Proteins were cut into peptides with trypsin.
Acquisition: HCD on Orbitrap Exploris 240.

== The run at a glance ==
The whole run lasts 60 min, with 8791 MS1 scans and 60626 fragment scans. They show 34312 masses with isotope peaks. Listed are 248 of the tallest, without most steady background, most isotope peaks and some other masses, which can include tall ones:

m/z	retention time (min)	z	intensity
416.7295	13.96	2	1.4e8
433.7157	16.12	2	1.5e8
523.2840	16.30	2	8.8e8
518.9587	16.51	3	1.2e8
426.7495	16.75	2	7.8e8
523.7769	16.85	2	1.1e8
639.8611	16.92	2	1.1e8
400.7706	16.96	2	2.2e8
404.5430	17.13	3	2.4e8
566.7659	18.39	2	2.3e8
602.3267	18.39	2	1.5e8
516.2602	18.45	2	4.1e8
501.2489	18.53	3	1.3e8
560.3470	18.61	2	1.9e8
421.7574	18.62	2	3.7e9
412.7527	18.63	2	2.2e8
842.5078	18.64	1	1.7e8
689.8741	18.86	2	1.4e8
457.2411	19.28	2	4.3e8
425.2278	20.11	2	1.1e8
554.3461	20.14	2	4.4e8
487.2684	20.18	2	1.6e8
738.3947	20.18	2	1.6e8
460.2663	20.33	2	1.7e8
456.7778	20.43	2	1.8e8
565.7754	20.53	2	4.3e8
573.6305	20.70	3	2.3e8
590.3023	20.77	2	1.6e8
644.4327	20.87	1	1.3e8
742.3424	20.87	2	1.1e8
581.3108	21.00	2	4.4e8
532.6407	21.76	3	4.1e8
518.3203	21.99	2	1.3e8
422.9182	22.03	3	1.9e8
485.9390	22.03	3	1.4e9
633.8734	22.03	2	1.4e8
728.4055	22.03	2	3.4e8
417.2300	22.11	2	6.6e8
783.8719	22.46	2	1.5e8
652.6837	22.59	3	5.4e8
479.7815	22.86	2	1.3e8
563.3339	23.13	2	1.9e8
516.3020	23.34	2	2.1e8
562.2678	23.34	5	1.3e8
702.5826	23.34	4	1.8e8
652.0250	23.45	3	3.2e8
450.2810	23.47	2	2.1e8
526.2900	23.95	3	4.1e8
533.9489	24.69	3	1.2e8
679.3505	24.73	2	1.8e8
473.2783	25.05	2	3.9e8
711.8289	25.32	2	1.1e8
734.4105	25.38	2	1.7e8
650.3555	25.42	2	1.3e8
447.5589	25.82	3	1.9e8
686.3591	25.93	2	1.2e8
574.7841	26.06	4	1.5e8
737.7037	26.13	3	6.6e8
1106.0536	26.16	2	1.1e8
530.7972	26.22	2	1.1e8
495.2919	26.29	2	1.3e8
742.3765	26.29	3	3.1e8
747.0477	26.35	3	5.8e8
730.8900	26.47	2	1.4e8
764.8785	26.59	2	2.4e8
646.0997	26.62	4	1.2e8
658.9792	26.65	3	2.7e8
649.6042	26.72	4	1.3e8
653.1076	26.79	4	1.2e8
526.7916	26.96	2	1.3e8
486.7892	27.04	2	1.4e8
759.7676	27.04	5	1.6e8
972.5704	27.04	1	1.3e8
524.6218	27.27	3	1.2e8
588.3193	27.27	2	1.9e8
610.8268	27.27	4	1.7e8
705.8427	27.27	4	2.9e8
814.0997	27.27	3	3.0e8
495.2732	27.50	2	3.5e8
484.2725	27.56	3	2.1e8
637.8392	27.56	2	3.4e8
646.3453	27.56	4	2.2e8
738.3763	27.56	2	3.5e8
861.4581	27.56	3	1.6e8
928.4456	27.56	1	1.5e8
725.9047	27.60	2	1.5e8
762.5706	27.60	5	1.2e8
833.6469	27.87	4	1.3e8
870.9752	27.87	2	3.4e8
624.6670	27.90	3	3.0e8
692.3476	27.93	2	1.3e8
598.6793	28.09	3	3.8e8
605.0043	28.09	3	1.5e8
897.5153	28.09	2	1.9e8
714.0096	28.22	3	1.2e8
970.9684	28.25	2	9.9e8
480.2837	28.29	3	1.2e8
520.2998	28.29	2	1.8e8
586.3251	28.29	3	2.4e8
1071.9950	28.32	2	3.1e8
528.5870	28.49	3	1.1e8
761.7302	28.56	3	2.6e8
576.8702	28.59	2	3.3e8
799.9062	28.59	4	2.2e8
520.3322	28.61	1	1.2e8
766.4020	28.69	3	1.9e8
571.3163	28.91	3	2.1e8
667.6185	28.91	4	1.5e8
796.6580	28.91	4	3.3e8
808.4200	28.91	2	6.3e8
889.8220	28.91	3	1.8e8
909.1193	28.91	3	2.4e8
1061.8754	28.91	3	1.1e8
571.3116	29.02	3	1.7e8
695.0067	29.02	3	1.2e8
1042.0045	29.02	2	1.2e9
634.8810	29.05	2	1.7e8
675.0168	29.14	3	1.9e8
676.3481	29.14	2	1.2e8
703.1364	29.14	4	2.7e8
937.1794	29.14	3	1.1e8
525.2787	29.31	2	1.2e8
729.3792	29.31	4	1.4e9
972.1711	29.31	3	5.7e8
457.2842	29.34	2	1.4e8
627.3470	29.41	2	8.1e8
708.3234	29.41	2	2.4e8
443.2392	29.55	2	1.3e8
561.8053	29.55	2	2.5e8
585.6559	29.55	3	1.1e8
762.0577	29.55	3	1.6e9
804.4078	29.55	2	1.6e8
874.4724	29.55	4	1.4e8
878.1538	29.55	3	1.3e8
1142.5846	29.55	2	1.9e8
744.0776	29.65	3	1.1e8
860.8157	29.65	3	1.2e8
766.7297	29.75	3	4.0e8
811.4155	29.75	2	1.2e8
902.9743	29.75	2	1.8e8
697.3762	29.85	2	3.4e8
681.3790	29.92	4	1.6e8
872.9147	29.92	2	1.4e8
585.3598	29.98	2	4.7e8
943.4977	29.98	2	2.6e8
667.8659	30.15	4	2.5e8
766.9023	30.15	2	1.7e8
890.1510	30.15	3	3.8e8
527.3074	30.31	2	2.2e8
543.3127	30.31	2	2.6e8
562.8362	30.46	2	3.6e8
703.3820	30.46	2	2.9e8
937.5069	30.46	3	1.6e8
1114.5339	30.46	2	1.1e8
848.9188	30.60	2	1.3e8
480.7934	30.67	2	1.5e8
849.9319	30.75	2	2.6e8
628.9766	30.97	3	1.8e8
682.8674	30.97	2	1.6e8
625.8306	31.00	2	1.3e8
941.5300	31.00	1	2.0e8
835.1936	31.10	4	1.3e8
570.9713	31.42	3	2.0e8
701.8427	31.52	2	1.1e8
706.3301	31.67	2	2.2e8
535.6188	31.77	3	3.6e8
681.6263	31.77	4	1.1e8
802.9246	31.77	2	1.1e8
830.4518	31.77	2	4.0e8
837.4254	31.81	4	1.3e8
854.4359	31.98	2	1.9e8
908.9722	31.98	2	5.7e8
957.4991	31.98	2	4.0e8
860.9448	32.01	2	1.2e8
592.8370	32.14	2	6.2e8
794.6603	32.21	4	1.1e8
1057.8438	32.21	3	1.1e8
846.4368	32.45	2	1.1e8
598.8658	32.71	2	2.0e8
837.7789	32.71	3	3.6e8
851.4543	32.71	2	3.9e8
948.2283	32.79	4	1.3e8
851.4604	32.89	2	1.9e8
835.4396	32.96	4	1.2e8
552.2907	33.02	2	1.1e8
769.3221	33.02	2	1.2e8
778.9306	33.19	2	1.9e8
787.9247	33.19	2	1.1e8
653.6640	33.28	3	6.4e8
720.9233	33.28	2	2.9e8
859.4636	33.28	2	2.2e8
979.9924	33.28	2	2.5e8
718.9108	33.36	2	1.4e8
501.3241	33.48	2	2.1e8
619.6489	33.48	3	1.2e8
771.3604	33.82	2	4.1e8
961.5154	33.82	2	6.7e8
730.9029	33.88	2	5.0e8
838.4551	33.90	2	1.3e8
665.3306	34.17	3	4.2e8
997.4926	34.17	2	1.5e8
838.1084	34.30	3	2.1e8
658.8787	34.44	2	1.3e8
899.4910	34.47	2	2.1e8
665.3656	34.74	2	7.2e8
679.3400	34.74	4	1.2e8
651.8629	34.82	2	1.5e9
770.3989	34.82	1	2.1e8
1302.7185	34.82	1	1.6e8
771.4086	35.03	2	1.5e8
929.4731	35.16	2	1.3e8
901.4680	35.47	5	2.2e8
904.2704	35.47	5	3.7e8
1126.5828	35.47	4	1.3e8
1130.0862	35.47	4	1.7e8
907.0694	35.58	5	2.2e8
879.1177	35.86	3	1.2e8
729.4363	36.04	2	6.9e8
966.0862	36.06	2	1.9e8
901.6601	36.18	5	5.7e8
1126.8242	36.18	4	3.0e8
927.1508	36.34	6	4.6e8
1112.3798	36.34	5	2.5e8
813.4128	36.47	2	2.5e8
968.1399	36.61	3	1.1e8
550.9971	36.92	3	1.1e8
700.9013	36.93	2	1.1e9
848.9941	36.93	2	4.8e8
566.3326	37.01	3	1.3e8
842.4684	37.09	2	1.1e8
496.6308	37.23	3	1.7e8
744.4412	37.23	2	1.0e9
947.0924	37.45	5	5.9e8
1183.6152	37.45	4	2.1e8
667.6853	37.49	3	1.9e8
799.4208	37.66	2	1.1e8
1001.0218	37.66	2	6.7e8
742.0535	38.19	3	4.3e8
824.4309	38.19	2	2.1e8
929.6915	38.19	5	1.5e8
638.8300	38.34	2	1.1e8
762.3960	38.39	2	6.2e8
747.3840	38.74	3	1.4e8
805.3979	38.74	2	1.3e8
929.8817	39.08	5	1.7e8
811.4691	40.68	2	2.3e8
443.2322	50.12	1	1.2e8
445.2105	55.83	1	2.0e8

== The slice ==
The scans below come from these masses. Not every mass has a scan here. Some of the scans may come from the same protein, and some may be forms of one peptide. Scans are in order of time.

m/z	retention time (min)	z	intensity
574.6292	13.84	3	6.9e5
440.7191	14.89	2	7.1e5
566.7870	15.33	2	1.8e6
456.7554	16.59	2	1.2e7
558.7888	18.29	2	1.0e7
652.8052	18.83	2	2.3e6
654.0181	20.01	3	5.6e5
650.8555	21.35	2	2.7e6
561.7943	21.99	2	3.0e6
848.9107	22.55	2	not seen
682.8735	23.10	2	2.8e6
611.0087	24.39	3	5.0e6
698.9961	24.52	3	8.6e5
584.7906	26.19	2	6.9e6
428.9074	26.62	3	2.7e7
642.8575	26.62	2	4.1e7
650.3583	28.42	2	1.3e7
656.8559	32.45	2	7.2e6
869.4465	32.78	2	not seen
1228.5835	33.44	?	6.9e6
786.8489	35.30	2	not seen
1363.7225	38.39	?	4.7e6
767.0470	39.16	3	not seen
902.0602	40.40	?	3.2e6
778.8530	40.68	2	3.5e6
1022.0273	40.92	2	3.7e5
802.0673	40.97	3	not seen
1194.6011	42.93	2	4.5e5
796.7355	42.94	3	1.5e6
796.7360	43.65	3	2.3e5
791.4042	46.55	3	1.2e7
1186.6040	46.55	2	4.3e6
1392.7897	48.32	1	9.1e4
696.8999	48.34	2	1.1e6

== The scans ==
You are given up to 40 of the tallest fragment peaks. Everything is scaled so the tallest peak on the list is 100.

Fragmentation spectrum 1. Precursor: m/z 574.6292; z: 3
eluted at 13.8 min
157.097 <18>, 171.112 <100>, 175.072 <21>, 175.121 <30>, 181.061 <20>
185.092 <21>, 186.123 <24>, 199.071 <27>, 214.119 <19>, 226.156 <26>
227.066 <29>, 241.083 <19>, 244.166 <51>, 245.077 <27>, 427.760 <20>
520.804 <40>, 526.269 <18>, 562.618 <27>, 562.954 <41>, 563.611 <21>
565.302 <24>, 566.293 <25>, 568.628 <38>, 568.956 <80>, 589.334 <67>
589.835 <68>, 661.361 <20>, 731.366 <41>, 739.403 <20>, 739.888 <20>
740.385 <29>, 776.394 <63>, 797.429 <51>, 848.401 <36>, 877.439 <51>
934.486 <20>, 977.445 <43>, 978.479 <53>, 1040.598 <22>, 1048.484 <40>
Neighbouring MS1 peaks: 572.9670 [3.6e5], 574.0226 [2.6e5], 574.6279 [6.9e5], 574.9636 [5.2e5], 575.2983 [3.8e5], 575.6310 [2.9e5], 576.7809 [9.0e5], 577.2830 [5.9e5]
Fragment annotation: 244.166 = y2, 427.760 = y7++, 1040.598 = y8, 520.804 = y8++, 589.334 = y9++, 739.403 = y12++, 245.077 = b2, 226.156 = y2-H2O, 227.066 = b2-H2O, 568.628 = p-H2O+++, 568.956 = p-NH3+++, 589.835 = y9++ iso1
Assignment: EDNSVHWTRPQKPK
Assignment confidence: 90%
Competing matches: -

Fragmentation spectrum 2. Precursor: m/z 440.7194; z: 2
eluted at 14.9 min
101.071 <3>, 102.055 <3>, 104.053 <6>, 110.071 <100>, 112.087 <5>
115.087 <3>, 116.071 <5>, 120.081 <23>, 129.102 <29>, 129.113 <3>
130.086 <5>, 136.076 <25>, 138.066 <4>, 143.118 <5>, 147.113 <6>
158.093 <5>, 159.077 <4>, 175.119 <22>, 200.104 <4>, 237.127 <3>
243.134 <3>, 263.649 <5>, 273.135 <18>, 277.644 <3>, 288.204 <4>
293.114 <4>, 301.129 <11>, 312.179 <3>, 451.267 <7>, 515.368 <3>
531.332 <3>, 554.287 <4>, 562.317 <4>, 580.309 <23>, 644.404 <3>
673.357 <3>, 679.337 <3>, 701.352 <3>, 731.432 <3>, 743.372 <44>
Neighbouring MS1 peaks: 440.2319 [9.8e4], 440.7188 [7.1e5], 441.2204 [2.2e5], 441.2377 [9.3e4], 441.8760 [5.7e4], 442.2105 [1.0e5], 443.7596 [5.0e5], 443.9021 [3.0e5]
Fragment annotation: 147.113 = y1, 580.309 = y5, 743.372 = y6, 301.129 = b2, 129.102 = y1-H2O, 130.086 = y1-NH3, 273.135 = a2, 110.071 = immonium H, 120.081 = immonium F, 136.076 = immonium Y
Assignment: HYNATFK
Assignment confidence: 75%
Competing matches: -

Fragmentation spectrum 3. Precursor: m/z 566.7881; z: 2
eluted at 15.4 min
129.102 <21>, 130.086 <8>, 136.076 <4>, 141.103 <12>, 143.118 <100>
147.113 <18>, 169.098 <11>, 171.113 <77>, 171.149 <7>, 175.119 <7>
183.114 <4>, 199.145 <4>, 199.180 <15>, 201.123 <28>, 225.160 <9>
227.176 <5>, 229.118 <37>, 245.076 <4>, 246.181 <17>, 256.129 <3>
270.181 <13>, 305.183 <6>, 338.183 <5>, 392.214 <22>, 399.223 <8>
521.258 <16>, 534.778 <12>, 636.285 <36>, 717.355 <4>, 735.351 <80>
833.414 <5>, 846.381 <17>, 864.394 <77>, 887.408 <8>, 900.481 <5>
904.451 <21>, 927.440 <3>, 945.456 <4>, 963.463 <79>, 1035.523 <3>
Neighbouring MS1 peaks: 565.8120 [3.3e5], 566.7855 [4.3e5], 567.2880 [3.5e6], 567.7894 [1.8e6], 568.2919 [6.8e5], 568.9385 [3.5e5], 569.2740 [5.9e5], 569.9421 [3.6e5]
Fragment annotation: 147.113 = y1, 246.181 = y2, 1035.523 = y10, 169.098 = b2, 256.129 = b3, 129.102 = y1-H2O, 130.086 = y1-NH3, 900.481 = y9-CH4SO, 141.103 = a2
Assignment: PASNM[+15.9949]AIADVK
Assignment confidence: 65%
Competing matches: -

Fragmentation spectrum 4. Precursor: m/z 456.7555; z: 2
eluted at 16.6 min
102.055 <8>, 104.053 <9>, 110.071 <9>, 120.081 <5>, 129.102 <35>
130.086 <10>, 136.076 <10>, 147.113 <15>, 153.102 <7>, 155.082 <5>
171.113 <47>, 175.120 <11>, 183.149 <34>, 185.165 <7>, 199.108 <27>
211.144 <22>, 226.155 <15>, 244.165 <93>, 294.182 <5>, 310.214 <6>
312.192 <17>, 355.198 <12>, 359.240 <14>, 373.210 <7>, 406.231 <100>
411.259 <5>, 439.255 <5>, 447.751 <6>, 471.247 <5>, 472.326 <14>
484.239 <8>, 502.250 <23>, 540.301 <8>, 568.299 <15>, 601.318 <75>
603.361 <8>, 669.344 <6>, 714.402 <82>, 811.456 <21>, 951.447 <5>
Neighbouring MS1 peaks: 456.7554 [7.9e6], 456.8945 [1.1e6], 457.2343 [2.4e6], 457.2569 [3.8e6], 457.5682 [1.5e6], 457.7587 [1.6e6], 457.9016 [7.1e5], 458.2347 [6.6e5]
Fragment annotation: 147.113 = y1, 244.165 = y2, 373.210 = y3, 502.250 = y4, 601.318 = y5, 714.402 = y6, 811.456 = y7, 406.231 = y7++, 199.108 = b2, 312.192 = b3, 411.259 = b4, 540.301 = b5, 669.344 = b6, 129.102 = y1-H2O, 130.086 = y1-NH3, 226.155 = y2-H2O, 355.198 = y3-H2O, 484.239 = y4-H2O, 294.182 = b3-H2O, 171.113 = a2, 447.751 = p-H2O++, 183.149 = int PL-CO, 211.144 = int PL, 310.214 = int PLV, 439.255 = int PLVE, 471.247 = int LVEE, 568.299 = int PLVEE, 102.055 = immonium E
Assignment: TPLVEEPK
Assignment confidence: 99%
Competing matches: -

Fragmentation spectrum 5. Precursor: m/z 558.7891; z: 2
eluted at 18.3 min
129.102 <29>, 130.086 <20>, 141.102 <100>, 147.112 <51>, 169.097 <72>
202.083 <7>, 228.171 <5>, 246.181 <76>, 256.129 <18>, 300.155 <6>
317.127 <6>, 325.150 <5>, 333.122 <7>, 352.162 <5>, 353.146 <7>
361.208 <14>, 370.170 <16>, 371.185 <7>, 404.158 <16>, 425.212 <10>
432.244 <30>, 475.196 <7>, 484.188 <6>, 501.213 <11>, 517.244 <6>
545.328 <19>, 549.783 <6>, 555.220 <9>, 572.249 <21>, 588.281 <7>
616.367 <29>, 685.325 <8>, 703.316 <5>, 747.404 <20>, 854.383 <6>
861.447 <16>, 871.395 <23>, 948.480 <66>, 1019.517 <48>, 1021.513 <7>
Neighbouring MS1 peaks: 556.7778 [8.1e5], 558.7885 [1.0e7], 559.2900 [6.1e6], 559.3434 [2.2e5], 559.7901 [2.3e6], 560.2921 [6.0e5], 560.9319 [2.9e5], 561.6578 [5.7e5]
Fragment annotation: 147.112 = y1, 246.181 = y2, 361.208 = y3, 432.244 = y4, 545.328 = y5, 616.367 = y6, 747.404 = y7, 861.447 = y8, 948.480 = y9, 1019.517 = y10, 169.097 = b2, 256.129 = b3, 370.170 = b4, 501.213 = b5, 572.249 = b6, 685.325 = b7, 871.395 = b9, 129.102 = y1-H2O, 130.086 = y1-NH3, 228.171 = y2-H2O, 352.162 = b4-H2O, 353.146 = b4-NH3, 484.188 = b5-NH3, 555.220 = b6-NH3, 141.102 = a2, 549.783 = p-H2O++, 202.083 = int SN, 300.155 = int IAD, 317.127 = int NMA, 333.122 = int SNM, 404.158 = int ASNM
Assignment: PASNMAIADVK
Assignment confidence: 99%
Competing matches: -

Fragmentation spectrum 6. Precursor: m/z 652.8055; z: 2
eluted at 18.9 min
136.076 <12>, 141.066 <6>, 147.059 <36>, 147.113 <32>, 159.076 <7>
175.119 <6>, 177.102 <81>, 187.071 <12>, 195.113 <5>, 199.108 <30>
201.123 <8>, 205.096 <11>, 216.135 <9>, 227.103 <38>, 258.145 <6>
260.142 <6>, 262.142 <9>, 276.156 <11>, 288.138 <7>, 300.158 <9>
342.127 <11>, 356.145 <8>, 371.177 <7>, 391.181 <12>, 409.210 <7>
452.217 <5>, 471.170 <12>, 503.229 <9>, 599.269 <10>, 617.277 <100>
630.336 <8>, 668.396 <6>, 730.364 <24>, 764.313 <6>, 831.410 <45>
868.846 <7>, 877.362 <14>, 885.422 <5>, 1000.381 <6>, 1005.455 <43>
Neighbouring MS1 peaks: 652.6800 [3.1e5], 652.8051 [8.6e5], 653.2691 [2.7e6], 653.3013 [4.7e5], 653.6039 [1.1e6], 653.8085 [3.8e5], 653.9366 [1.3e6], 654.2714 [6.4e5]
Fragment annotation: 147.113 = y1, 276.156 = y2, 391.181 = y3, 617.277 = y5, 730.364 = y6, 831.410 = y7, 1005.455 = y8, 503.229 = y8++, 187.071 = b2, 300.158 = b3, 258.145 = y2-H2O, 599.269 = y5-H2O, 159.076 = a2, 199.108 = int PE-CO, 227.103 = int PE, 260.142 = int IC[+71.0371]-CO, 288.138 = int IC[+71.0371], 342.127 = int PED, 471.170 = int PEDE
Assignment: ADIC[+71.0371]TLPEDEK
Assignment confidence: 99%
Competing matches: -

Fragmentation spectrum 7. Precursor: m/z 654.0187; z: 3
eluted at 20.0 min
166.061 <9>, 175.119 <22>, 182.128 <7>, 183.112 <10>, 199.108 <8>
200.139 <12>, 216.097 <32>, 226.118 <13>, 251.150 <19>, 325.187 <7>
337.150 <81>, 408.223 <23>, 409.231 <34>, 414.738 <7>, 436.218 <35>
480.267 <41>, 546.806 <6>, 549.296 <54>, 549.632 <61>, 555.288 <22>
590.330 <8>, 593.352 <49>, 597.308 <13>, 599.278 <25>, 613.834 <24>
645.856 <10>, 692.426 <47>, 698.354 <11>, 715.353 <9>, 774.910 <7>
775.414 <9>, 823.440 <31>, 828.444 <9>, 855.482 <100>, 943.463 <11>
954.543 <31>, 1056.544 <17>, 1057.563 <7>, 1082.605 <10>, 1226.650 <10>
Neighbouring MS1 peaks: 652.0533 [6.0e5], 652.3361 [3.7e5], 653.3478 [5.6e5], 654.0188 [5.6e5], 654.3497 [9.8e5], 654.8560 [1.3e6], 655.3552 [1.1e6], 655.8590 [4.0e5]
Fragment annotation: 175.119 = y1, 555.288 = y5, 1226.650 = y11, 613.834 = y11++, 774.910 = y15++, 823.440 = y16++, 549.296 = y16+++, 216.097 = b2, 549.632 = y16+++ iso1, 775.414 = y15++ iso1
Assignment: SQVPPGPAPPLQVHPEGPR
Assignment confidence: 90%
Competing matches: -

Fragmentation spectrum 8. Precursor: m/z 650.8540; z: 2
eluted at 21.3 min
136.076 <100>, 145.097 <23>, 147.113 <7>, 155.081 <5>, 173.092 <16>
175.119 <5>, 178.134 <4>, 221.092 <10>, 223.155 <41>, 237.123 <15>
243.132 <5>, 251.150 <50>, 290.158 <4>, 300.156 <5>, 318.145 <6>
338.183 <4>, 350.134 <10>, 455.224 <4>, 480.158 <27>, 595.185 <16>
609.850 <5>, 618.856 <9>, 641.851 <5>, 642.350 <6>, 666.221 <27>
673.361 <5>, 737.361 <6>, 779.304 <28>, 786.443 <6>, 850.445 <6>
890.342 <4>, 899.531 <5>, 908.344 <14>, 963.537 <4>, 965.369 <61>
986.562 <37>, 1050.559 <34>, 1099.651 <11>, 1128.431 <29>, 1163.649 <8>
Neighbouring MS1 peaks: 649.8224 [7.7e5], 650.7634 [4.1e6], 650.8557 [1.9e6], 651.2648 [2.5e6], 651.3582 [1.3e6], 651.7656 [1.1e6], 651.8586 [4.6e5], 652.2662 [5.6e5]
Fragment annotation: 175.119 = y1, 737.361 = y6, 850.445 = y7, 963.537 = y8, 1050.559 = y9, 1163.649 = y10, 251.150 = b2, 338.183 = b3, 673.361 = y6-CH4SO, 786.443 = y7-CH4SO, 899.531 = y8-CH4SO, 986.562 = y9-CH4SO, 1099.651 = y10-CH4SO, 223.155 = a2, 618.856 = p-CH4SO++, 641.851 = p-H2O++, 642.350 = p-H2O++ iso1
Assignment: HLSLLTIM[+15.9949]SNR
Assignment confidence: 99%
Competing matches: -

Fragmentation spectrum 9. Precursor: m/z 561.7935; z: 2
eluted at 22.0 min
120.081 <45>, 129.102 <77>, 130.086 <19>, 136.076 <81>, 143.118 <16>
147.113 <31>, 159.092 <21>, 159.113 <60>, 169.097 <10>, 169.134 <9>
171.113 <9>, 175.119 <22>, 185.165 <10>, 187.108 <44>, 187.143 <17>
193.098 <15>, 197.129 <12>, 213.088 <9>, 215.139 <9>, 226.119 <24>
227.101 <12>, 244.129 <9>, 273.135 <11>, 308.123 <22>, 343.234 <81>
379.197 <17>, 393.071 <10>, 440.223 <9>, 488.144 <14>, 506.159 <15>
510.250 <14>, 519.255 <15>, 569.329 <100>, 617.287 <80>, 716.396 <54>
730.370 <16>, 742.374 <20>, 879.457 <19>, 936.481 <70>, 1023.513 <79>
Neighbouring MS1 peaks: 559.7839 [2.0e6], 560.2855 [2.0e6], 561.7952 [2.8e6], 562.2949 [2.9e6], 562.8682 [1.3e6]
Fragment annotation: 147.113 = y1, 343.234 = y3, 569.329 = y5, 716.396 = y6, 879.457 = y7, 936.481 = y8, 1023.513 = y9, 187.108 = b2, 244.129 = b3, 129.102 = y1-H2O, 130.086 = y1-NH3, 169.097 = b2-H2O, 226.119 = b3-H2O, 159.113 = a2, 169.134 = int PV-CO, 197.129 = int PV, 227.101 = int PE, 308.123 = int SGY, 120.081 = immonium F, 136.076 = immonium Y
Assignment: VSGYFPEPVK
Assignment confidence: 99%
Competing matches: -

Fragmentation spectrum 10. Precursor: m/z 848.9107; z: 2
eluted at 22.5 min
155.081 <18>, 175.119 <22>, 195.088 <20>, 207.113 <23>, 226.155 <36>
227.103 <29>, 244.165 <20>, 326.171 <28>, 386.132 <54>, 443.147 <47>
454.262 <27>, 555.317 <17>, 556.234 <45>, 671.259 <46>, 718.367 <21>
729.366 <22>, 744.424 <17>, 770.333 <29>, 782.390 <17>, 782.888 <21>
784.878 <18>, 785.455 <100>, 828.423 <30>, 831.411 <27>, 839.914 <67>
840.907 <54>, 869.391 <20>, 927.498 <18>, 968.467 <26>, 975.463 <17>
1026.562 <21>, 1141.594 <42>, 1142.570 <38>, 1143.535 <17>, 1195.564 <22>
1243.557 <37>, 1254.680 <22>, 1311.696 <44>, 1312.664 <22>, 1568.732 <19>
Fragment annotation: 386.132 = y3, 443.147 = y4, 556.234 = y5, 671.259 = y6, 770.333 = y7, 869.391 = y8, 968.467 = y9, 1243.557 = y11, 1568.732 = y14, 784.878 = y14++, 226.155 = b2, 454.262 = b4, 555.317 = b5, 729.366 = b6, 828.423 = b7, 927.498 = b8, 1026.562 = b9, 1141.594 = b10, 1254.680 = b11, 1311.696 = b12, 782.390 = b14++, 839.914 = p-H2O++, 195.088 = int GH, 227.103 = int PE, 326.171 = int PEV, 782.888 = b14++ iso1
Assignment: KPEVTC[+71.0371]VVVDLGHDD
Assignment confidence: 99%
Competing matches: -

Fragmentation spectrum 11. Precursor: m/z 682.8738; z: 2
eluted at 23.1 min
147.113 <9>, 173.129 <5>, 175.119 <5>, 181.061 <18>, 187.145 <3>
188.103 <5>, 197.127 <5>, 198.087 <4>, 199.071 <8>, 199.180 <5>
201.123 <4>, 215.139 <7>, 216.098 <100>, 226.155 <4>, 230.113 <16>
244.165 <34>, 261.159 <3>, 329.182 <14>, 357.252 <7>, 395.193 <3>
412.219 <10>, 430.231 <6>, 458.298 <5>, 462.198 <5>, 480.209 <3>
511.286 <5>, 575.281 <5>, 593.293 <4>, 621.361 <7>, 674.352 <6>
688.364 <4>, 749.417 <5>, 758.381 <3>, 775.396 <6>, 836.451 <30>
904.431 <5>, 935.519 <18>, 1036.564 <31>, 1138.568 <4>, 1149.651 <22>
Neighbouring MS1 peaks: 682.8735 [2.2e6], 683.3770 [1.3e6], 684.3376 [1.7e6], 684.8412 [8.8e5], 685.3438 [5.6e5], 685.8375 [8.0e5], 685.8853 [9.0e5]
Fragment annotation: 147.113 = y1, 244.165 = y2, 357.252 = y3, 458.298 = y4, 621.361 = y5, 749.417 = y6, 836.451 = y7, 935.519 = y8, 1036.564 = y9, 1149.651 = y10, 216.098 = b2, 329.182 = b3, 430.231 = b4, 226.155 = y2-H2O, 198.087 = b2-H2O, 199.071 = b2-NH3, 412.219 = b4-H2O, 511.286 = b5-H2O, 188.103 = a2, 173.129 = int TV-CO, 187.145 = int LT-CO, 197.127 = int LT-H2O, 201.123 = int TV, 215.139 = int LT, 480.209 = int SQYT
Assignment: SQLTVSQYTLPK
Assignment confidence: 99%
Competing matches: -

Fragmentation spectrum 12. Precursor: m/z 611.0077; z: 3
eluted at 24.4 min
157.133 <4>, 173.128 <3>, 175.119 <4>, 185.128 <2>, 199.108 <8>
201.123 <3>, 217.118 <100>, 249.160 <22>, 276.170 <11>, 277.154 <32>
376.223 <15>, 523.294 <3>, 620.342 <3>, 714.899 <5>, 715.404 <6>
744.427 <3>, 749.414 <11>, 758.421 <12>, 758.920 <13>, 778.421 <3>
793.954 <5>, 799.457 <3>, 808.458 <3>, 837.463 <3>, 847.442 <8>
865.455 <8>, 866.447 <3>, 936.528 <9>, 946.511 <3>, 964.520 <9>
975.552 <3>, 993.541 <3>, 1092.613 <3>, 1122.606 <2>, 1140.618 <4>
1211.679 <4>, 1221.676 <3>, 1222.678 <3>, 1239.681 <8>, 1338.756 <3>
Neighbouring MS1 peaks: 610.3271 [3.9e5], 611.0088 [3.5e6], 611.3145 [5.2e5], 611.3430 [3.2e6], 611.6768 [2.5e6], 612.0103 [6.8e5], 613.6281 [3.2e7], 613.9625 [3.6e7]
Fragment annotation: 217.118 = y2, 277.154 = b2, 376.223 = b3, 523.294 = b4, 714.899 = b12++, 758.421 = b13++, 199.108 = y2-H2O, 749.414 = b13-H2O++, 249.160 = a2, 276.170 = int FK, 715.404 = b12++ iso1, 758.920 = b13++ iso1
Assignment: YLVFKPLREPGQSVPT
Assignment confidence: 90%
Competing matches: -

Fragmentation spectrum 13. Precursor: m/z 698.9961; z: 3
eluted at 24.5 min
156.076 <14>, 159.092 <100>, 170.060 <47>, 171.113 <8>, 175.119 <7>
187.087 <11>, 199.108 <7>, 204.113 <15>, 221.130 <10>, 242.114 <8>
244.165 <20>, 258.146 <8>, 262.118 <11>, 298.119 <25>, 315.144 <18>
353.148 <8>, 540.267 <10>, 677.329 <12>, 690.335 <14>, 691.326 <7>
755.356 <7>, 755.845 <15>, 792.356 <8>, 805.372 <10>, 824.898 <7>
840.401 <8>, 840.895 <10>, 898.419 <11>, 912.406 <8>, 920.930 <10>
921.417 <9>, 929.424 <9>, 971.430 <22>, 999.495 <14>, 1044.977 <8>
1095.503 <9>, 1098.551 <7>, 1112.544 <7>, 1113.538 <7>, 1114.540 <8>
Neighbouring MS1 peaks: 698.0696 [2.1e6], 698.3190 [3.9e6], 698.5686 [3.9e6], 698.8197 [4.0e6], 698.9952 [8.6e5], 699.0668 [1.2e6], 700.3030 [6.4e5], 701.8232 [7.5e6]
Fragment annotation: 244.165 = y2, 1114.540 = y10, 262.118 = b2, 159.092 = immonium W
Assignment: FNWYVDGVETHTATTEPK
Assignment confidence: 45%
Competing matches: -

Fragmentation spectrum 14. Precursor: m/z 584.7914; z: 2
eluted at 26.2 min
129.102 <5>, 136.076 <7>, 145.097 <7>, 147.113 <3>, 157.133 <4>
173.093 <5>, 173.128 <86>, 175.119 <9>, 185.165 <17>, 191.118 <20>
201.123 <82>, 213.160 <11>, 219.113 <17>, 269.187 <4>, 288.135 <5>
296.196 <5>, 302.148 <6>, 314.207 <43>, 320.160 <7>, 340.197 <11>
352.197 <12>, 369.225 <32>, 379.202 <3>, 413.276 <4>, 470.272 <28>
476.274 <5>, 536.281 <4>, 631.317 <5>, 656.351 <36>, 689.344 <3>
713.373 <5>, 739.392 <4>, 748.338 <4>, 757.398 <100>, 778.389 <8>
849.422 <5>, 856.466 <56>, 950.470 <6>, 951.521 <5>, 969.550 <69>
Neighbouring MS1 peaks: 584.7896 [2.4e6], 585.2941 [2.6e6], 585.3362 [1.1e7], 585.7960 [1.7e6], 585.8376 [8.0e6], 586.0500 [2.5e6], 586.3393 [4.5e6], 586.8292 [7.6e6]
Fragment annotation: 340.197 = y3, 631.317 = y5, 778.389 = y6, 849.422 = y7, 950.470 = y8, 219.113 = b2, 320.160 = b3, 302.148 = b3-H2O, 191.118 = a2, 136.076 = immonium Y
Assignment: FATAFYQHLA
Assignment confidence: 90%
Competing matches: -

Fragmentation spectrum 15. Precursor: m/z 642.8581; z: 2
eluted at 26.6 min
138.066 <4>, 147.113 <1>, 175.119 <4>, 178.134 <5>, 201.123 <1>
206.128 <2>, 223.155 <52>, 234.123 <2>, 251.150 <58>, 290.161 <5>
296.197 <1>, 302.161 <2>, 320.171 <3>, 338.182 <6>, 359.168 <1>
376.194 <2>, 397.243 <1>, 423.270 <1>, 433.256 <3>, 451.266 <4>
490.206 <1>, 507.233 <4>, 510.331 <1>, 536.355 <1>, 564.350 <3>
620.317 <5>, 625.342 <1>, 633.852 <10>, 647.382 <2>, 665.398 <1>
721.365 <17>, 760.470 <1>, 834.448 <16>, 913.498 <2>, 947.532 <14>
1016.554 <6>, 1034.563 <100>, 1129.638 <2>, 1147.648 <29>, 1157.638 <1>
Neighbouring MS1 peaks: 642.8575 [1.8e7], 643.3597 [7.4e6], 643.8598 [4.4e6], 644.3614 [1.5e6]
Compared with scan 8, this peptide measures about 15.99 Da lighter. Recurring here: that scan's b2, b3 and y1. Shifted by that mass: that scan's y6 to 721.365, y7 to 834.448, y8 to 947.532, y9 to 1034.563, y10 to 1147.648.
Fragment annotation: 175.119 = y1, 376.194 = y3, 507.233 = y4, 620.317 = y5, 721.365 = y6, 834.448 = y7, 947.532 = y8, 1034.563 = y9, 1147.648 = y10, 251.150 = b2, 338.182 = b3, 451.266 = b4, 564.350 = b5, 665.398 = b6, 359.168 = y3-NH3, 490.206 = y4-NH3, 1016.554 = y9-H2O, 1129.638 = y10-H2O, 320.171 = b3-H2O, 433.256 = b4-H2O, 647.382 = b6-H2O, 760.470 = b7-H2O, 223.155 = a2, 423.270 = a4, 536.355 = a5, 633.852 = p-H2O++, 201.123 = int LS
Assignment: HLSLLTIMSNR
Assignment confidence: 99%
Competing matches: -

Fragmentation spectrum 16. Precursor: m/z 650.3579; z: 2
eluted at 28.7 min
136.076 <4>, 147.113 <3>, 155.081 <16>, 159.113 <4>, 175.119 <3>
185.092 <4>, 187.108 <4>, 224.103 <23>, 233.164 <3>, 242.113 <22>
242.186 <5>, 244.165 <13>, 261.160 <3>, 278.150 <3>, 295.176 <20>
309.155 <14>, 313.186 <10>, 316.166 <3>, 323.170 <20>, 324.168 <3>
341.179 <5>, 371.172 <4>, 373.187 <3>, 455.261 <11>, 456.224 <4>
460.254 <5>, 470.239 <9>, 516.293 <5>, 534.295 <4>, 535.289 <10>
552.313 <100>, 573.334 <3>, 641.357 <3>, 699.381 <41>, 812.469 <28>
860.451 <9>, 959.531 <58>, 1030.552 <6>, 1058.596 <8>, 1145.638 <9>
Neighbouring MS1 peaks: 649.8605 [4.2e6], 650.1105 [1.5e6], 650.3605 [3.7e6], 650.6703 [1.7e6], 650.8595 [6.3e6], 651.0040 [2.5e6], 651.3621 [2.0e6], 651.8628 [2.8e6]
Fragment annotation: 147.113 = y1, 244.165 = y2, 455.261 = y4, 552.313 = y5, 699.381 = y6, 812.469 = y7, 959.531 = y8, 1058.596 = y9, 1145.638 = y10, 155.081 = b2, 242.113 = b3, 341.179 = b4, 535.289 = y5-NH3, 224.103 = b3-H2O, 323.170 = b4-H2O, 470.239 = b5-H2O, 313.186 = a4, 641.357 = p-H2O++, 159.113 = int SV-CO, 185.092 = int PS, 187.108 = int SV, 233.164 = int FI-CO, 261.160 = int FI, 309.155 = int PPN, 456.224 = int FPPN
Assignment: GPSVFIFPPNPK
Assignment confidence: 99%
Competing matches: -

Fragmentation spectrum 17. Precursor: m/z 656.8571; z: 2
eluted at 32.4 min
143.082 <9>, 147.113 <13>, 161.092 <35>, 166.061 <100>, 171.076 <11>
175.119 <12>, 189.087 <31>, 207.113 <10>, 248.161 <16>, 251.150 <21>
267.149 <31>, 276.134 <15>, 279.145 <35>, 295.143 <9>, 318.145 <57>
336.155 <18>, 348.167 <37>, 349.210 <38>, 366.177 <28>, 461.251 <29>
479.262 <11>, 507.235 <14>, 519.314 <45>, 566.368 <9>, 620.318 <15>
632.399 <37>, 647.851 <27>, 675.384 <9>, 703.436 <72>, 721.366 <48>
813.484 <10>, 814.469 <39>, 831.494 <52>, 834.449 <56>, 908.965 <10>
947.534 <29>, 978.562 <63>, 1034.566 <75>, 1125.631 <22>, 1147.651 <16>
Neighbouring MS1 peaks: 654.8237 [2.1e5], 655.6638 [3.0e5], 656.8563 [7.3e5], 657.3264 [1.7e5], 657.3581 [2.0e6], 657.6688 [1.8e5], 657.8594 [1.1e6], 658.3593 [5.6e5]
Against scan 15, this peptide measures about 28.00 Da heavier. The peaks in common include that scan's y1, y4, y5, y6, y7, y8, y9 and y10. Moved by the same mass: that scan's b2 to 279.145, b3 to 366.177, b4 to 479.262.
Fragment annotation: 175.119 = y1, 507.235 = y4, 620.318 = y5, 721.366 = y6, 834.449 = y7, 947.534 = y8, 1034.566 = y9, 1147.651 = y10, 166.061 = b1, 279.145 = b2, 366.177 = b3, 479.262 = b4, 348.167 = b3-H2O, 461.251 = b4-H2O, 675.384 = b6-H2O, 251.150 = a2, 647.851 = p-H2O++
Assignment: [+27.9949]-HLSLLTIMSNR
Assignment confidence: 90%
Competing matches: -

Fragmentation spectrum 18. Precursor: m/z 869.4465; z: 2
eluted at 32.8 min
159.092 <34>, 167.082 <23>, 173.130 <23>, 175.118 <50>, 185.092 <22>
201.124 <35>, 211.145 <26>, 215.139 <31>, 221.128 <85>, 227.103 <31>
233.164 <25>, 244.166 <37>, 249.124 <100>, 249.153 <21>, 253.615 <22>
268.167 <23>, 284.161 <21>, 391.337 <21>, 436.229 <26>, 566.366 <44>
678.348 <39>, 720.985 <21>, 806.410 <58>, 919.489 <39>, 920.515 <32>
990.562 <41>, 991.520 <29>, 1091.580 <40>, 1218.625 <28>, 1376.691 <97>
Fragment annotation: 175.118 = y1, 436.229 = y3, 678.348 = y5, 806.410 = y6, 919.489 = y7, 1091.580 = y9, 1376.691 = y12, 249.124 = b2, 221.128 = a2
Assignment: TFIGNNTAIQELFNR
Assignment confidence: 99%
Competing matches: -

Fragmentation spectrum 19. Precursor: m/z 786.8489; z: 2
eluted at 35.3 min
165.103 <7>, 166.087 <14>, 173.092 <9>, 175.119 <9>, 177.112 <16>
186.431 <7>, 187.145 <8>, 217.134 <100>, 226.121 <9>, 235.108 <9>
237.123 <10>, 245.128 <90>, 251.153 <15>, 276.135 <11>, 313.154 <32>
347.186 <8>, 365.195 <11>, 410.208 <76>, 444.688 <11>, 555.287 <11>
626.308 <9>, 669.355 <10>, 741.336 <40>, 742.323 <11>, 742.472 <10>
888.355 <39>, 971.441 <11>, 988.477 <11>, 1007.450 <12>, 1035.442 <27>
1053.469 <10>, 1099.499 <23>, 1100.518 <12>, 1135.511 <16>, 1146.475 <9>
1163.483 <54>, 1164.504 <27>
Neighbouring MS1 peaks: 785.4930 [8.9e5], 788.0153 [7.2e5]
Fragment annotation: 166.087 = y1, 313.154 = y2, 410.208 = y3, 251.153 = b2, 365.195 = b3, 626.308 = b5, 741.336 = b6, 444.688 = b7++, 1035.442 = b8, 1163.483 = b9, 347.186 = b3-H2O, 971.441 = b8-CH4SO, 1099.499 = b9-CH4SO, 1146.475 = b9-NH3, 1007.450 = a8, 217.134 = int PF-CO, 226.121 = int QP, 245.128 = int PF, 276.135 = int FQ
Assignment: HLNFNDM[+15.9949]FQPFF
Assignment confidence: 99%
Competing matches: -

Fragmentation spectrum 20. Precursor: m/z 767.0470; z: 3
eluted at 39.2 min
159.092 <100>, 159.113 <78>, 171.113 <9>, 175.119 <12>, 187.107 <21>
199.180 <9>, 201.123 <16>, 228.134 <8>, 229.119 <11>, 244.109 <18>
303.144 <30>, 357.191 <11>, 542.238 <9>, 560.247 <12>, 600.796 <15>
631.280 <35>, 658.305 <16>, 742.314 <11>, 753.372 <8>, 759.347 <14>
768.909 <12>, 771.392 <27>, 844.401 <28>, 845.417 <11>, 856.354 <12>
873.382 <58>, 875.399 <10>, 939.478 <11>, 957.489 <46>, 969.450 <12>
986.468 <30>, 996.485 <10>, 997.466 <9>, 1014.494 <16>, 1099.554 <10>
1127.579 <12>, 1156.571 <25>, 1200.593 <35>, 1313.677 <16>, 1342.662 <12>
Fragment annotation: 303.144 = y2, 560.247 = y4, 631.280 = y5, 759.347 = y6, 873.382 = y7, 986.468 = y8, 1099.554 = y9, 1156.571 = y10, 1342.662 = y11, 187.107 = b2, 844.401 = b8, 957.489 = b9, 1200.593 = b11, 600.796 = b11++, 1313.677 = b12, 542.238 = y4-H2O, 742.314 = y6-NH3, 856.354 = y7-NH3, 969.450 = y8-NH3, 939.478 = b9-H2O, 159.113 = a2, 171.113 = int GL, 201.123 = int DL-CO, 228.134 = int LN, 229.119 = int DL, 244.109 = int WG, 357.191 = int IWG, 159.092 = immonium W
Assignment: SVDGKEDLIWGLLNQAQEHF
Assignment confidence: 99%
Competing matches: -

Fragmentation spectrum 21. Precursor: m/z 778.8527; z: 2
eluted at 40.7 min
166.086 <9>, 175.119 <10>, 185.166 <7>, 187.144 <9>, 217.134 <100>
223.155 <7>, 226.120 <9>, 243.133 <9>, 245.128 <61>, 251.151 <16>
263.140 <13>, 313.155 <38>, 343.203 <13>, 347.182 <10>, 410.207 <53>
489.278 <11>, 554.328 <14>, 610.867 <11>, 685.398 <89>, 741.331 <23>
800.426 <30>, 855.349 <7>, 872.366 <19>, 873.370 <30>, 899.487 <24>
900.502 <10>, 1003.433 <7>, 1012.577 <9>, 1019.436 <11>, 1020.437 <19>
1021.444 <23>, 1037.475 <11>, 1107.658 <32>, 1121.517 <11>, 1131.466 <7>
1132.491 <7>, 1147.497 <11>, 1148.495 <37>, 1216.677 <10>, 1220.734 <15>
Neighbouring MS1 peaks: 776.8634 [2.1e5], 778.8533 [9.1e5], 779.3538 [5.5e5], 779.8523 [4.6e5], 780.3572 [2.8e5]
Compared with scan 19, this peptide measures about 15.99 Da lighter. Shared peaks include scan 19's b2, b6, y1, y2 and y3. Shifted by that mass: scan 19's b8 to 1019.436, b9 to 1147.497.
Fragment annotation: 166.086 = y1, 313.155 = y2, 410.207 = y3, 251.151 = b2, 741.331 = b6, 872.366 = b7, 1019.436 = b8, 1147.497 = b9, 347.182 = b3-H2O, 855.349 = b7-NH3, 223.155 = a2
Assignment: HLNFNDMFQPFF
Assignment confidence: 99%
Competing matches: -

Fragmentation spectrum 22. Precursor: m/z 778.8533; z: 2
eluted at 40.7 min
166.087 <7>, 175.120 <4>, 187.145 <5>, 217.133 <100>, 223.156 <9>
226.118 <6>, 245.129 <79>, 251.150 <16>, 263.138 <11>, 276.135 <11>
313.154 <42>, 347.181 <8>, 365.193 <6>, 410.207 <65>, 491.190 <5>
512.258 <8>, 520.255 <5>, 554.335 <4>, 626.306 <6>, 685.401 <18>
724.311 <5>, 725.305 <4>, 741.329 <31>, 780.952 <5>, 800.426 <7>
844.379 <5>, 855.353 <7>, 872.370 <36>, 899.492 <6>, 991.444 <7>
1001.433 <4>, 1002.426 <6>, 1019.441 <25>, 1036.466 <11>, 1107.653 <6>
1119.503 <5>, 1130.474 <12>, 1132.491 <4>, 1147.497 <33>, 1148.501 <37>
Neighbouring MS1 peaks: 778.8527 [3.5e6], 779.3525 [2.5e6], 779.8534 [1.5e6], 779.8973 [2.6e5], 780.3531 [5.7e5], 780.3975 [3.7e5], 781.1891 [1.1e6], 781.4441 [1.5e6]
The same precursor as scan 21 and at about the same time. Shared peaks include that scan's b2, b6, b7, b8, b9, y1, y2 and y3.
Fragment annotation: 166.087 = y1, 313.154 = y2, 410.207 = y3, 251.150 = b2, 365.193 = b3, 512.258 = b4, 626.306 = b5, 741.329 = b6, 872.370 = b7, 1019.441 = b8, 1147.497 = b9, 520.255 = y4-H2O, 347.181 = b3-H2O, 1001.433 = b8-H2O, 1130.474 = b9-NH3, 223.156 = a2, 844.379 = a7, 991.444 = a8, 1119.503 = a9, 217.133 = int PF-CO, 226.118 = int QP, 245.129 = int PF, 276.135 = int FQ, 491.190 = int NFND, 1148.501 = b9 iso1
Assignment: HLNFNDMFQPFF
Assignment confidence: 99%
Competing matches: -

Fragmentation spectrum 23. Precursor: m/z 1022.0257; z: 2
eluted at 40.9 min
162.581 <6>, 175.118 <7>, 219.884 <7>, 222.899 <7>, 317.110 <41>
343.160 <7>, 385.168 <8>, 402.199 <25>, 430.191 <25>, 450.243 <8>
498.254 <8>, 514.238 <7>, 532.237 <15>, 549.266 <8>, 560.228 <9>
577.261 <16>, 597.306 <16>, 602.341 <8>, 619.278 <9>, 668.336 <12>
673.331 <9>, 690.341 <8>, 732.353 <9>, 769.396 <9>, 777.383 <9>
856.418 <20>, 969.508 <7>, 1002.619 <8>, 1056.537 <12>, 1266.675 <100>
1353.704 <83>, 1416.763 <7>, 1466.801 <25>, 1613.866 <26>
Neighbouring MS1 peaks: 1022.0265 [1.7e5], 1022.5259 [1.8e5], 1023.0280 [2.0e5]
Fragment annotation: 450.243 = y4, 597.306 = y5, 668.336 = y6, 769.396 = y7, 856.418 = y8, 969.508 = y9, 1056.537 = y10, 1266.675 = y12, 1353.704 = y13, 1466.801 = y14, 1613.866 = y15, 317.110 = b3, 430.191 = b4, 577.261 = b5, 690.341 = b6, 777.383 = b7, 560.228 = b5-NH3, 673.331 = b6-NH3, 402.199 = a4, 549.266 = a5, 343.160 = int DNI
Assignment: SDNIFLSPLSISTAFAMTK
Assignment confidence: 99%
Competing matches: -

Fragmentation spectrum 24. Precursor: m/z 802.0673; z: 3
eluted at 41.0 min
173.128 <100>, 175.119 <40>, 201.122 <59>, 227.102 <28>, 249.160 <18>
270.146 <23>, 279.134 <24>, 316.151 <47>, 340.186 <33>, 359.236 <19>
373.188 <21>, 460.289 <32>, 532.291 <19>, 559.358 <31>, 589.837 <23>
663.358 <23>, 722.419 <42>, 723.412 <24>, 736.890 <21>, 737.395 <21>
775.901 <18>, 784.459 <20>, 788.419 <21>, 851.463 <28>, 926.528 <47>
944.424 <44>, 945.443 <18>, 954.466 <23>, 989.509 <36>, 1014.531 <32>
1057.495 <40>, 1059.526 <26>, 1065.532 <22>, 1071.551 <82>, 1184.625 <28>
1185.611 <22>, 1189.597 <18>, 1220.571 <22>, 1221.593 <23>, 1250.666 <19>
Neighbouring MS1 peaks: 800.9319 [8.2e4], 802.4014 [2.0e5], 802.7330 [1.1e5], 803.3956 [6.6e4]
Fragment annotation: 175.119 = y1, 359.236 = y3, 460.289 = y4, 559.358 = y5, 722.419 = y6, 851.463 = y7, 1014.531 = y8, 1071.551 = y9, 1184.625 = y10, 944.424 = b8, 1057.495 = b9, 1220.571 = b10
Assignment: IPPAM[+15.9949]DTW[+15.9949]LYLGYEYVTAIR
Assignment confidence: 35%
Competing matches: IPP[+15.9949]AM[+15.9949]DTWLYLGYEYVTAIR [10%]; IP[+15.9949]PAM[+15.9949]DTWLYLGYEYVTAIR [10%]; IPP[+15.9949]AMDTW[+15.9949]LYLGYEYVTAIR [5%]
Positional isomers that this scan does not fully resolve.

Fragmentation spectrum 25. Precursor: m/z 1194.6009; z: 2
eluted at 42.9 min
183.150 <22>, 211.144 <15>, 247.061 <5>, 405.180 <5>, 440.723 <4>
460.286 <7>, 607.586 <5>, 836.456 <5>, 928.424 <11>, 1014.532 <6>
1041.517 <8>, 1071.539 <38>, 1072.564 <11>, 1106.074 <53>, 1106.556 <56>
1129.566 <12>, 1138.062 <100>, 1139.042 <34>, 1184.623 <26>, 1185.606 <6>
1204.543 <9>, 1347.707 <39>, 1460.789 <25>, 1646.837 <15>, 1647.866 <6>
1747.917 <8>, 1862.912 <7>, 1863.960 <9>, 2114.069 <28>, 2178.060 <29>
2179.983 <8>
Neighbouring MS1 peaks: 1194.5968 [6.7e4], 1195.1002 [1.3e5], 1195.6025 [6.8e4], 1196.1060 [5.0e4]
Fragment annotation: 460.286 = y4, 1014.532 = y8, 1071.539 = y9, 1184.623 = y10, 1347.707 = y11, 1460.789 = y12, 1646.837 = y13, 1747.917 = y14, 1862.912 = y15, 2178.060 = y18, 1138.062 = y19++, 211.144 = b2, 928.424 = b8, 1041.517 = b9, 2114.069 = y18-CH4SO, 1129.566 = y19-NH3++, 183.150 = a2, 1185.606 = p-H2O++
Assignment: IPPAM[+15.9949]DTWLYLGYEYVTAIR
Assignment confidence: 99%
Competing matches: -

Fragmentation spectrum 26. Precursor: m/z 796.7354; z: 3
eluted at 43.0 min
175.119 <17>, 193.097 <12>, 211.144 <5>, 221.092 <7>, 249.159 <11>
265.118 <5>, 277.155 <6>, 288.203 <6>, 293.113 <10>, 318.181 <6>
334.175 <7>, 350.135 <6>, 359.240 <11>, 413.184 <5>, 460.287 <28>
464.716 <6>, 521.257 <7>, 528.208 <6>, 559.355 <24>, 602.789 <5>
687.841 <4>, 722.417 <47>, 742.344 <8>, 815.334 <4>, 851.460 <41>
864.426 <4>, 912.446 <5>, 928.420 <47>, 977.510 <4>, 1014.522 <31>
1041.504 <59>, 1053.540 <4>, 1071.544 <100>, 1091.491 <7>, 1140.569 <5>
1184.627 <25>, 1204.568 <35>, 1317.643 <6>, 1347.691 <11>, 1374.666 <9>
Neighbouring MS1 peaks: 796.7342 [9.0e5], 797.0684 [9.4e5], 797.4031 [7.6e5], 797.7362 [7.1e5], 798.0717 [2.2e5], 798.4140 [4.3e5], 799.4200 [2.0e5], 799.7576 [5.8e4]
The same neutral mass as scan 25, at another charge and at about the same time. Recurring here: scan 25's b2, b8, b9, y4, y8, y9, y10 and y11.
Fragment annotation: 175.119 = y1, 288.203 = y2, 359.240 = y3, 460.287 = y4, 559.355 = y5, 722.417 = y6, 851.460 = y7, 1014.522 = y8, 1071.544 = y9, 1184.627 = y10, 1347.691 = y11, 211.144 = b2, 742.344 = b7, 928.420 = b8, 1041.504 = b9, 1204.568 = b10, 1317.643 = b11, 1374.666 = b12, 1053.540 = y9-H2O, 864.426 = b8-CH4SO, 977.510 = b9-CH4SO, 1140.569 = b10-CH4SO, 193.097 = int GY-CO, 221.092 = int GY, 249.159 = int LY-CO, 265.118 = int YE-CO, 277.155 = int LY, 293.113 = int YE, 334.175 = int YLG, 350.135 = int GYE, 413.184 = int PPAM[+15.9949], 528.208 = int PPAM[+15.9949]D
Assignment: IPPAM[+15.9949]DTWLYLGYEYVTAIR
Assignment confidence: 98%
Competing matches: -

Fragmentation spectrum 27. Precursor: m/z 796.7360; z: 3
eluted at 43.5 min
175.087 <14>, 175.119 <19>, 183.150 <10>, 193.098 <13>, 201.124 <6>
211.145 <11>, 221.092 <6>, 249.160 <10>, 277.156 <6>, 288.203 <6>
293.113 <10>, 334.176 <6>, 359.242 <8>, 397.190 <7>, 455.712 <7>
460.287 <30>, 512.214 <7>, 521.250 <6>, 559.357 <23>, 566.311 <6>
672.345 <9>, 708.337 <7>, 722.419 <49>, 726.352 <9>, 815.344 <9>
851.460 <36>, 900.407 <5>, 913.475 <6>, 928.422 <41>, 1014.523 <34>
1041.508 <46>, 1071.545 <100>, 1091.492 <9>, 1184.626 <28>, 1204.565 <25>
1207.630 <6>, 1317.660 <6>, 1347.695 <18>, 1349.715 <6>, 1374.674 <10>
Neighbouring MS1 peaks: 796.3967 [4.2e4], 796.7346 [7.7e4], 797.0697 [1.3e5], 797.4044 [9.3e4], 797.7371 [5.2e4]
The same neutral mass as scan 25, at another charge. Shared peaks include that scan's b2, b8, b9, y4, y8, y9, y10 and y11.
Fragment annotation: 175.119 = y1, 288.203 = y2, 359.242 = y3, 460.287 = y4, 559.357 = y5, 722.419 = y6, 851.460 = y7, 1014.523 = y8, 1071.545 = y9, 1184.626 = y10, 1347.695 = y11, 211.145 = b2, 928.422 = b8, 1041.508 = b9, 1204.565 = b10, 1317.660 = b11, 1374.674 = b12, 183.150 = a2, 193.098 = int GY-CO, 201.124 = int VT, 221.092 = int GY, 249.160 = int LY-CO, 277.156 = int LY, 293.113 = int YE, 334.176 = int YLG
Assignment: IPPAM[+15.9949]DTWLYLGYEYVTAIR
Assignment confidence: 60%
Competing matches: IPPAMDTW[+15.9949]LYLGYEYVTAIR [40%]
Positional isomers that this scan does not fully resolve.

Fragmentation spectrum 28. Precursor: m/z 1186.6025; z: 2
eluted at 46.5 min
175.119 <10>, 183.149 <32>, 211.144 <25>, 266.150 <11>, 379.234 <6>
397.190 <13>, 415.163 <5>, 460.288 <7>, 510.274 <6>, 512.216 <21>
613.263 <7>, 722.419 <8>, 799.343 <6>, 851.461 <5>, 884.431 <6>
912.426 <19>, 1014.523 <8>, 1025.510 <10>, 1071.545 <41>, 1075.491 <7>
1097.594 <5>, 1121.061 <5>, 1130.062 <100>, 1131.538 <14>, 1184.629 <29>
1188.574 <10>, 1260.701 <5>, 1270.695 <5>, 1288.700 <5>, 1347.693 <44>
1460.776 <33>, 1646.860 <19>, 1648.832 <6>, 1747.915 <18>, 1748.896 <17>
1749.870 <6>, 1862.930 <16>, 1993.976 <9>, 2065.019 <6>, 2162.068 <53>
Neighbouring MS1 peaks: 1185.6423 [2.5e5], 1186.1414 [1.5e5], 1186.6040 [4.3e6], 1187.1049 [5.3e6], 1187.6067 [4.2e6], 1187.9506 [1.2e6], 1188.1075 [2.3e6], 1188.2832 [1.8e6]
Compared with scan 26, this peptide measures about 15.99 Da lighter. The peaks in common include scan 26's y1, y4, y6, y7, y8, y9, y10 and y11. Shifted by that mass: scan 26's b8 to 912.426, b9 to 1025.510, b10 to 1188.574.
Fragment annotation: 175.119 = y1, 460.288 = y4, 722.419 = y6, 851.461 = y7, 1014.523 = y8, 1071.545 = y9, 1184.629 = y10, 1347.693 = y11, 1460.776 = y12, 1646.860 = y13, 1747.915 = y14, 1862.930 = y15, 1993.976 = y16, 2065.019 = y17, 2162.068 = y18, 1130.062 = y19++, 211.144 = b2, 379.234 = b4, 510.274 = b5, 912.426 = b8, 1025.510 = b9, 1188.574 = b10, 1121.061 = y19-H2O++, 183.149 = a2, 884.431 = a8, 266.150 = int PPA, 397.190 = int PPAM, 415.163 = int PAMD, 512.216 = int PPAMD, 613.263 = int PPAMDT
Assignment: IPPAMDTWLYLGYEYVTAIR
Assignment confidence: 99%
Competing matches: -

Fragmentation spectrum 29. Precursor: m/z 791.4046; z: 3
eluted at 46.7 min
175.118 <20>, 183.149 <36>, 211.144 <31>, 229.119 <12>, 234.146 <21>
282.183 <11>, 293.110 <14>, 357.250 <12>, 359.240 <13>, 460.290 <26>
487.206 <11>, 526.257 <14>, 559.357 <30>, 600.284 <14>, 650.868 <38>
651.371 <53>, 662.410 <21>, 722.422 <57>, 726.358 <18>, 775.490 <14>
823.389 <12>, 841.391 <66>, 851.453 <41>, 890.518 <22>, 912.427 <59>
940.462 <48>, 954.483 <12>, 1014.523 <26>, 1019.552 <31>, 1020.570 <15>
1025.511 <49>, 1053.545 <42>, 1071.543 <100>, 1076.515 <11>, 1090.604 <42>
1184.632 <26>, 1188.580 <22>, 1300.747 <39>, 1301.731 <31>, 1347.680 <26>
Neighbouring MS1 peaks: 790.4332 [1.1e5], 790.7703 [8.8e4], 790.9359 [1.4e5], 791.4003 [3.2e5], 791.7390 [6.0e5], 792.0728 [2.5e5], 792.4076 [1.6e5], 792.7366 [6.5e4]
Same neutral mass as scan 28, at another charge and at about the same time. Shared peaks include that scan's y1, y4, y6, y7, y8, y9, y10 and y11.
Fragment annotation: 175.118 = y1, 359.240 = y3, 460.290 = y4, 559.357 = y5, 722.422 = y6, 851.453 = y7, 1014.523 = y8, 1071.543 = y9, 1184.632 = y10, 1347.680 = y11, 211.144 = b2, 726.358 = b7, 912.427 = b8, 1025.511 = b9, 1188.580 = b10, 1053.545 = y9-H2O, 183.149 = a2, 293.110 = int YE
Assignment: IPPAMDTWLYLGYEYVTAIR
Assignment confidence: 99%
Competing matches: -

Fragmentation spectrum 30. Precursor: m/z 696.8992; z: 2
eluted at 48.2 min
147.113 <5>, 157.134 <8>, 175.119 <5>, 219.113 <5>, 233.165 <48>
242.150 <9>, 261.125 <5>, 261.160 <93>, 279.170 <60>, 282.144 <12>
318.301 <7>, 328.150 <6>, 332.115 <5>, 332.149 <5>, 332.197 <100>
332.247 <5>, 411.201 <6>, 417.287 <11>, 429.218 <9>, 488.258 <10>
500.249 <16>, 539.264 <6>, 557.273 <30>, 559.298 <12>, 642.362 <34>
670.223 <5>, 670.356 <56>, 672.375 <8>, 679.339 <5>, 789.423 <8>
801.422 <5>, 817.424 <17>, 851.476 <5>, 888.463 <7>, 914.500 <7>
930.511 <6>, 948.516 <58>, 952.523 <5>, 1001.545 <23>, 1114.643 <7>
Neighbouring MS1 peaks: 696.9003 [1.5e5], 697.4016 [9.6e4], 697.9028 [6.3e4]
Fragment annotation: 279.170 = y2, 948.516 = y9, 261.160 = b2, 332.197 = b3, 1001.545 = b10, 930.511 = y9-H2O, 233.165 = a2, 219.113 = int FA, 242.150 = int AGI, 282.144 = int PPS, 500.249 = int PPSFA, 557.273 = int PPSFAG
Assignment: IFAIPPSFAGIFL
Assignment confidence: 99%
Competing matches: -

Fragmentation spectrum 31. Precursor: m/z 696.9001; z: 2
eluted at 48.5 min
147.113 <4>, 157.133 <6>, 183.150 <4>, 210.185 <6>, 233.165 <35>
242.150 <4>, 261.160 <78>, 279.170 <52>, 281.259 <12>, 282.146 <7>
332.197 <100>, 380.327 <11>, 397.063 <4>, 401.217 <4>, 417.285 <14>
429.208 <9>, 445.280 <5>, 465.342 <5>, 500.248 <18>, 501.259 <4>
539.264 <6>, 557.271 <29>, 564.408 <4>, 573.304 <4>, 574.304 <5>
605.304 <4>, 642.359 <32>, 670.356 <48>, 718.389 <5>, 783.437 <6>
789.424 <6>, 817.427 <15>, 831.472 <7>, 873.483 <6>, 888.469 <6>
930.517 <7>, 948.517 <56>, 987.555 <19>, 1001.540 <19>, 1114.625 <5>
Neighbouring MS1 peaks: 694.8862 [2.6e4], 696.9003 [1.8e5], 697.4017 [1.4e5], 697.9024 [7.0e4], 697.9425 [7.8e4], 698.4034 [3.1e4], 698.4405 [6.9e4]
Same precursor as scan 30 and at about the same time. Recurring here: scan 30's b2, b3, b10, y2 and y9.
Fragment annotation: 279.170 = y2, 948.517 = y9, 261.160 = b2, 332.197 = b3, 445.280 = b4, 873.483 = b8, 1001.540 = b10, 1114.625 = b11, 233.165 = a2, 417.285 = a4, 242.150 = int AGI, 282.146 = int PPS, 500.248 = int PPSFA, 557.271 = int PPSFAG, 573.304 = int PSFAGI
Assignment: IFAIPPSFAGIFL
Assignment confidence: 99%
Competing matches: -

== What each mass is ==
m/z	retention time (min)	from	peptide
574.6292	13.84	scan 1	EDNSVHWTRPQKPK
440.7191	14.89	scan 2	HYNATFK (uncertain)
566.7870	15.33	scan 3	PASNM[+15.9949]AIADVK (uncertain)
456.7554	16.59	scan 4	TPLVEEPK
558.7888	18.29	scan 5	PASNMAIADVK
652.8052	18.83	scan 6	ADIC[+71.0371]TLPEDEK
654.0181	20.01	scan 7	SQVPPGPAPPLQVHPEGPR
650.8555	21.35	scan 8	HLSLLTIM[+15.9949]SNR
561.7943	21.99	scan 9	VSGYFPEPVK
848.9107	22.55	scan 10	KPEVTC[+71.0371]VVVDLGHDD
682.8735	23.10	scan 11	SQLTVSQYTLPK
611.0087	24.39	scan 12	YLVFKPLREPGQSVPT
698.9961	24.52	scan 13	FNWYVDGVETHTATTEPK (only a guess)
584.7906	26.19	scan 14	FATAFYQHLA
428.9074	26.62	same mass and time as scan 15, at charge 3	HLSLLTIMSNR
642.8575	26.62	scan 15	HLSLLTIMSNR
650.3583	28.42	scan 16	GPSVFIFPPNPK
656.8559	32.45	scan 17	[+27.9949]-HLSLLTIMSNR
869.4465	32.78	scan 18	TFIGNNTAIQELFNR
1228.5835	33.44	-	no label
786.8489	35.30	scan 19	HLNFNDM[+15.9949]FQPFF
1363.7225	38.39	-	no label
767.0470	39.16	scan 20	SVDGKEDLIWGLLNQAQEHF
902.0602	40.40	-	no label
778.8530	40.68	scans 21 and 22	HLNFNDMFQPFF
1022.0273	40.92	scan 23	SDNIFLSPLSISTAFAMTK
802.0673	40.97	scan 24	IPPAM[+15.9949]DTW[+15.9949]LYLGYEYVTAIR (only a guess)
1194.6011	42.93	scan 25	IPPAM[+15.9949]DTWLYLGYEYVTAIR
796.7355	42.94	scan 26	IPPAM[+15.9949]DTWLYLGYEYVTAIR
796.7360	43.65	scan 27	IPPAM[+15.9949]DTWLYLGYEYVTAIR (site uncertain)
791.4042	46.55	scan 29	IPPAMDTWLYLGYEYVTAIR
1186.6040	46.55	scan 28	IPPAMDTWLYLGYEYVTAIR
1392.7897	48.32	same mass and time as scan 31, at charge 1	IFAIPPSFAGIFL
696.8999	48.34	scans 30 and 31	IFAIPPSFAGIFL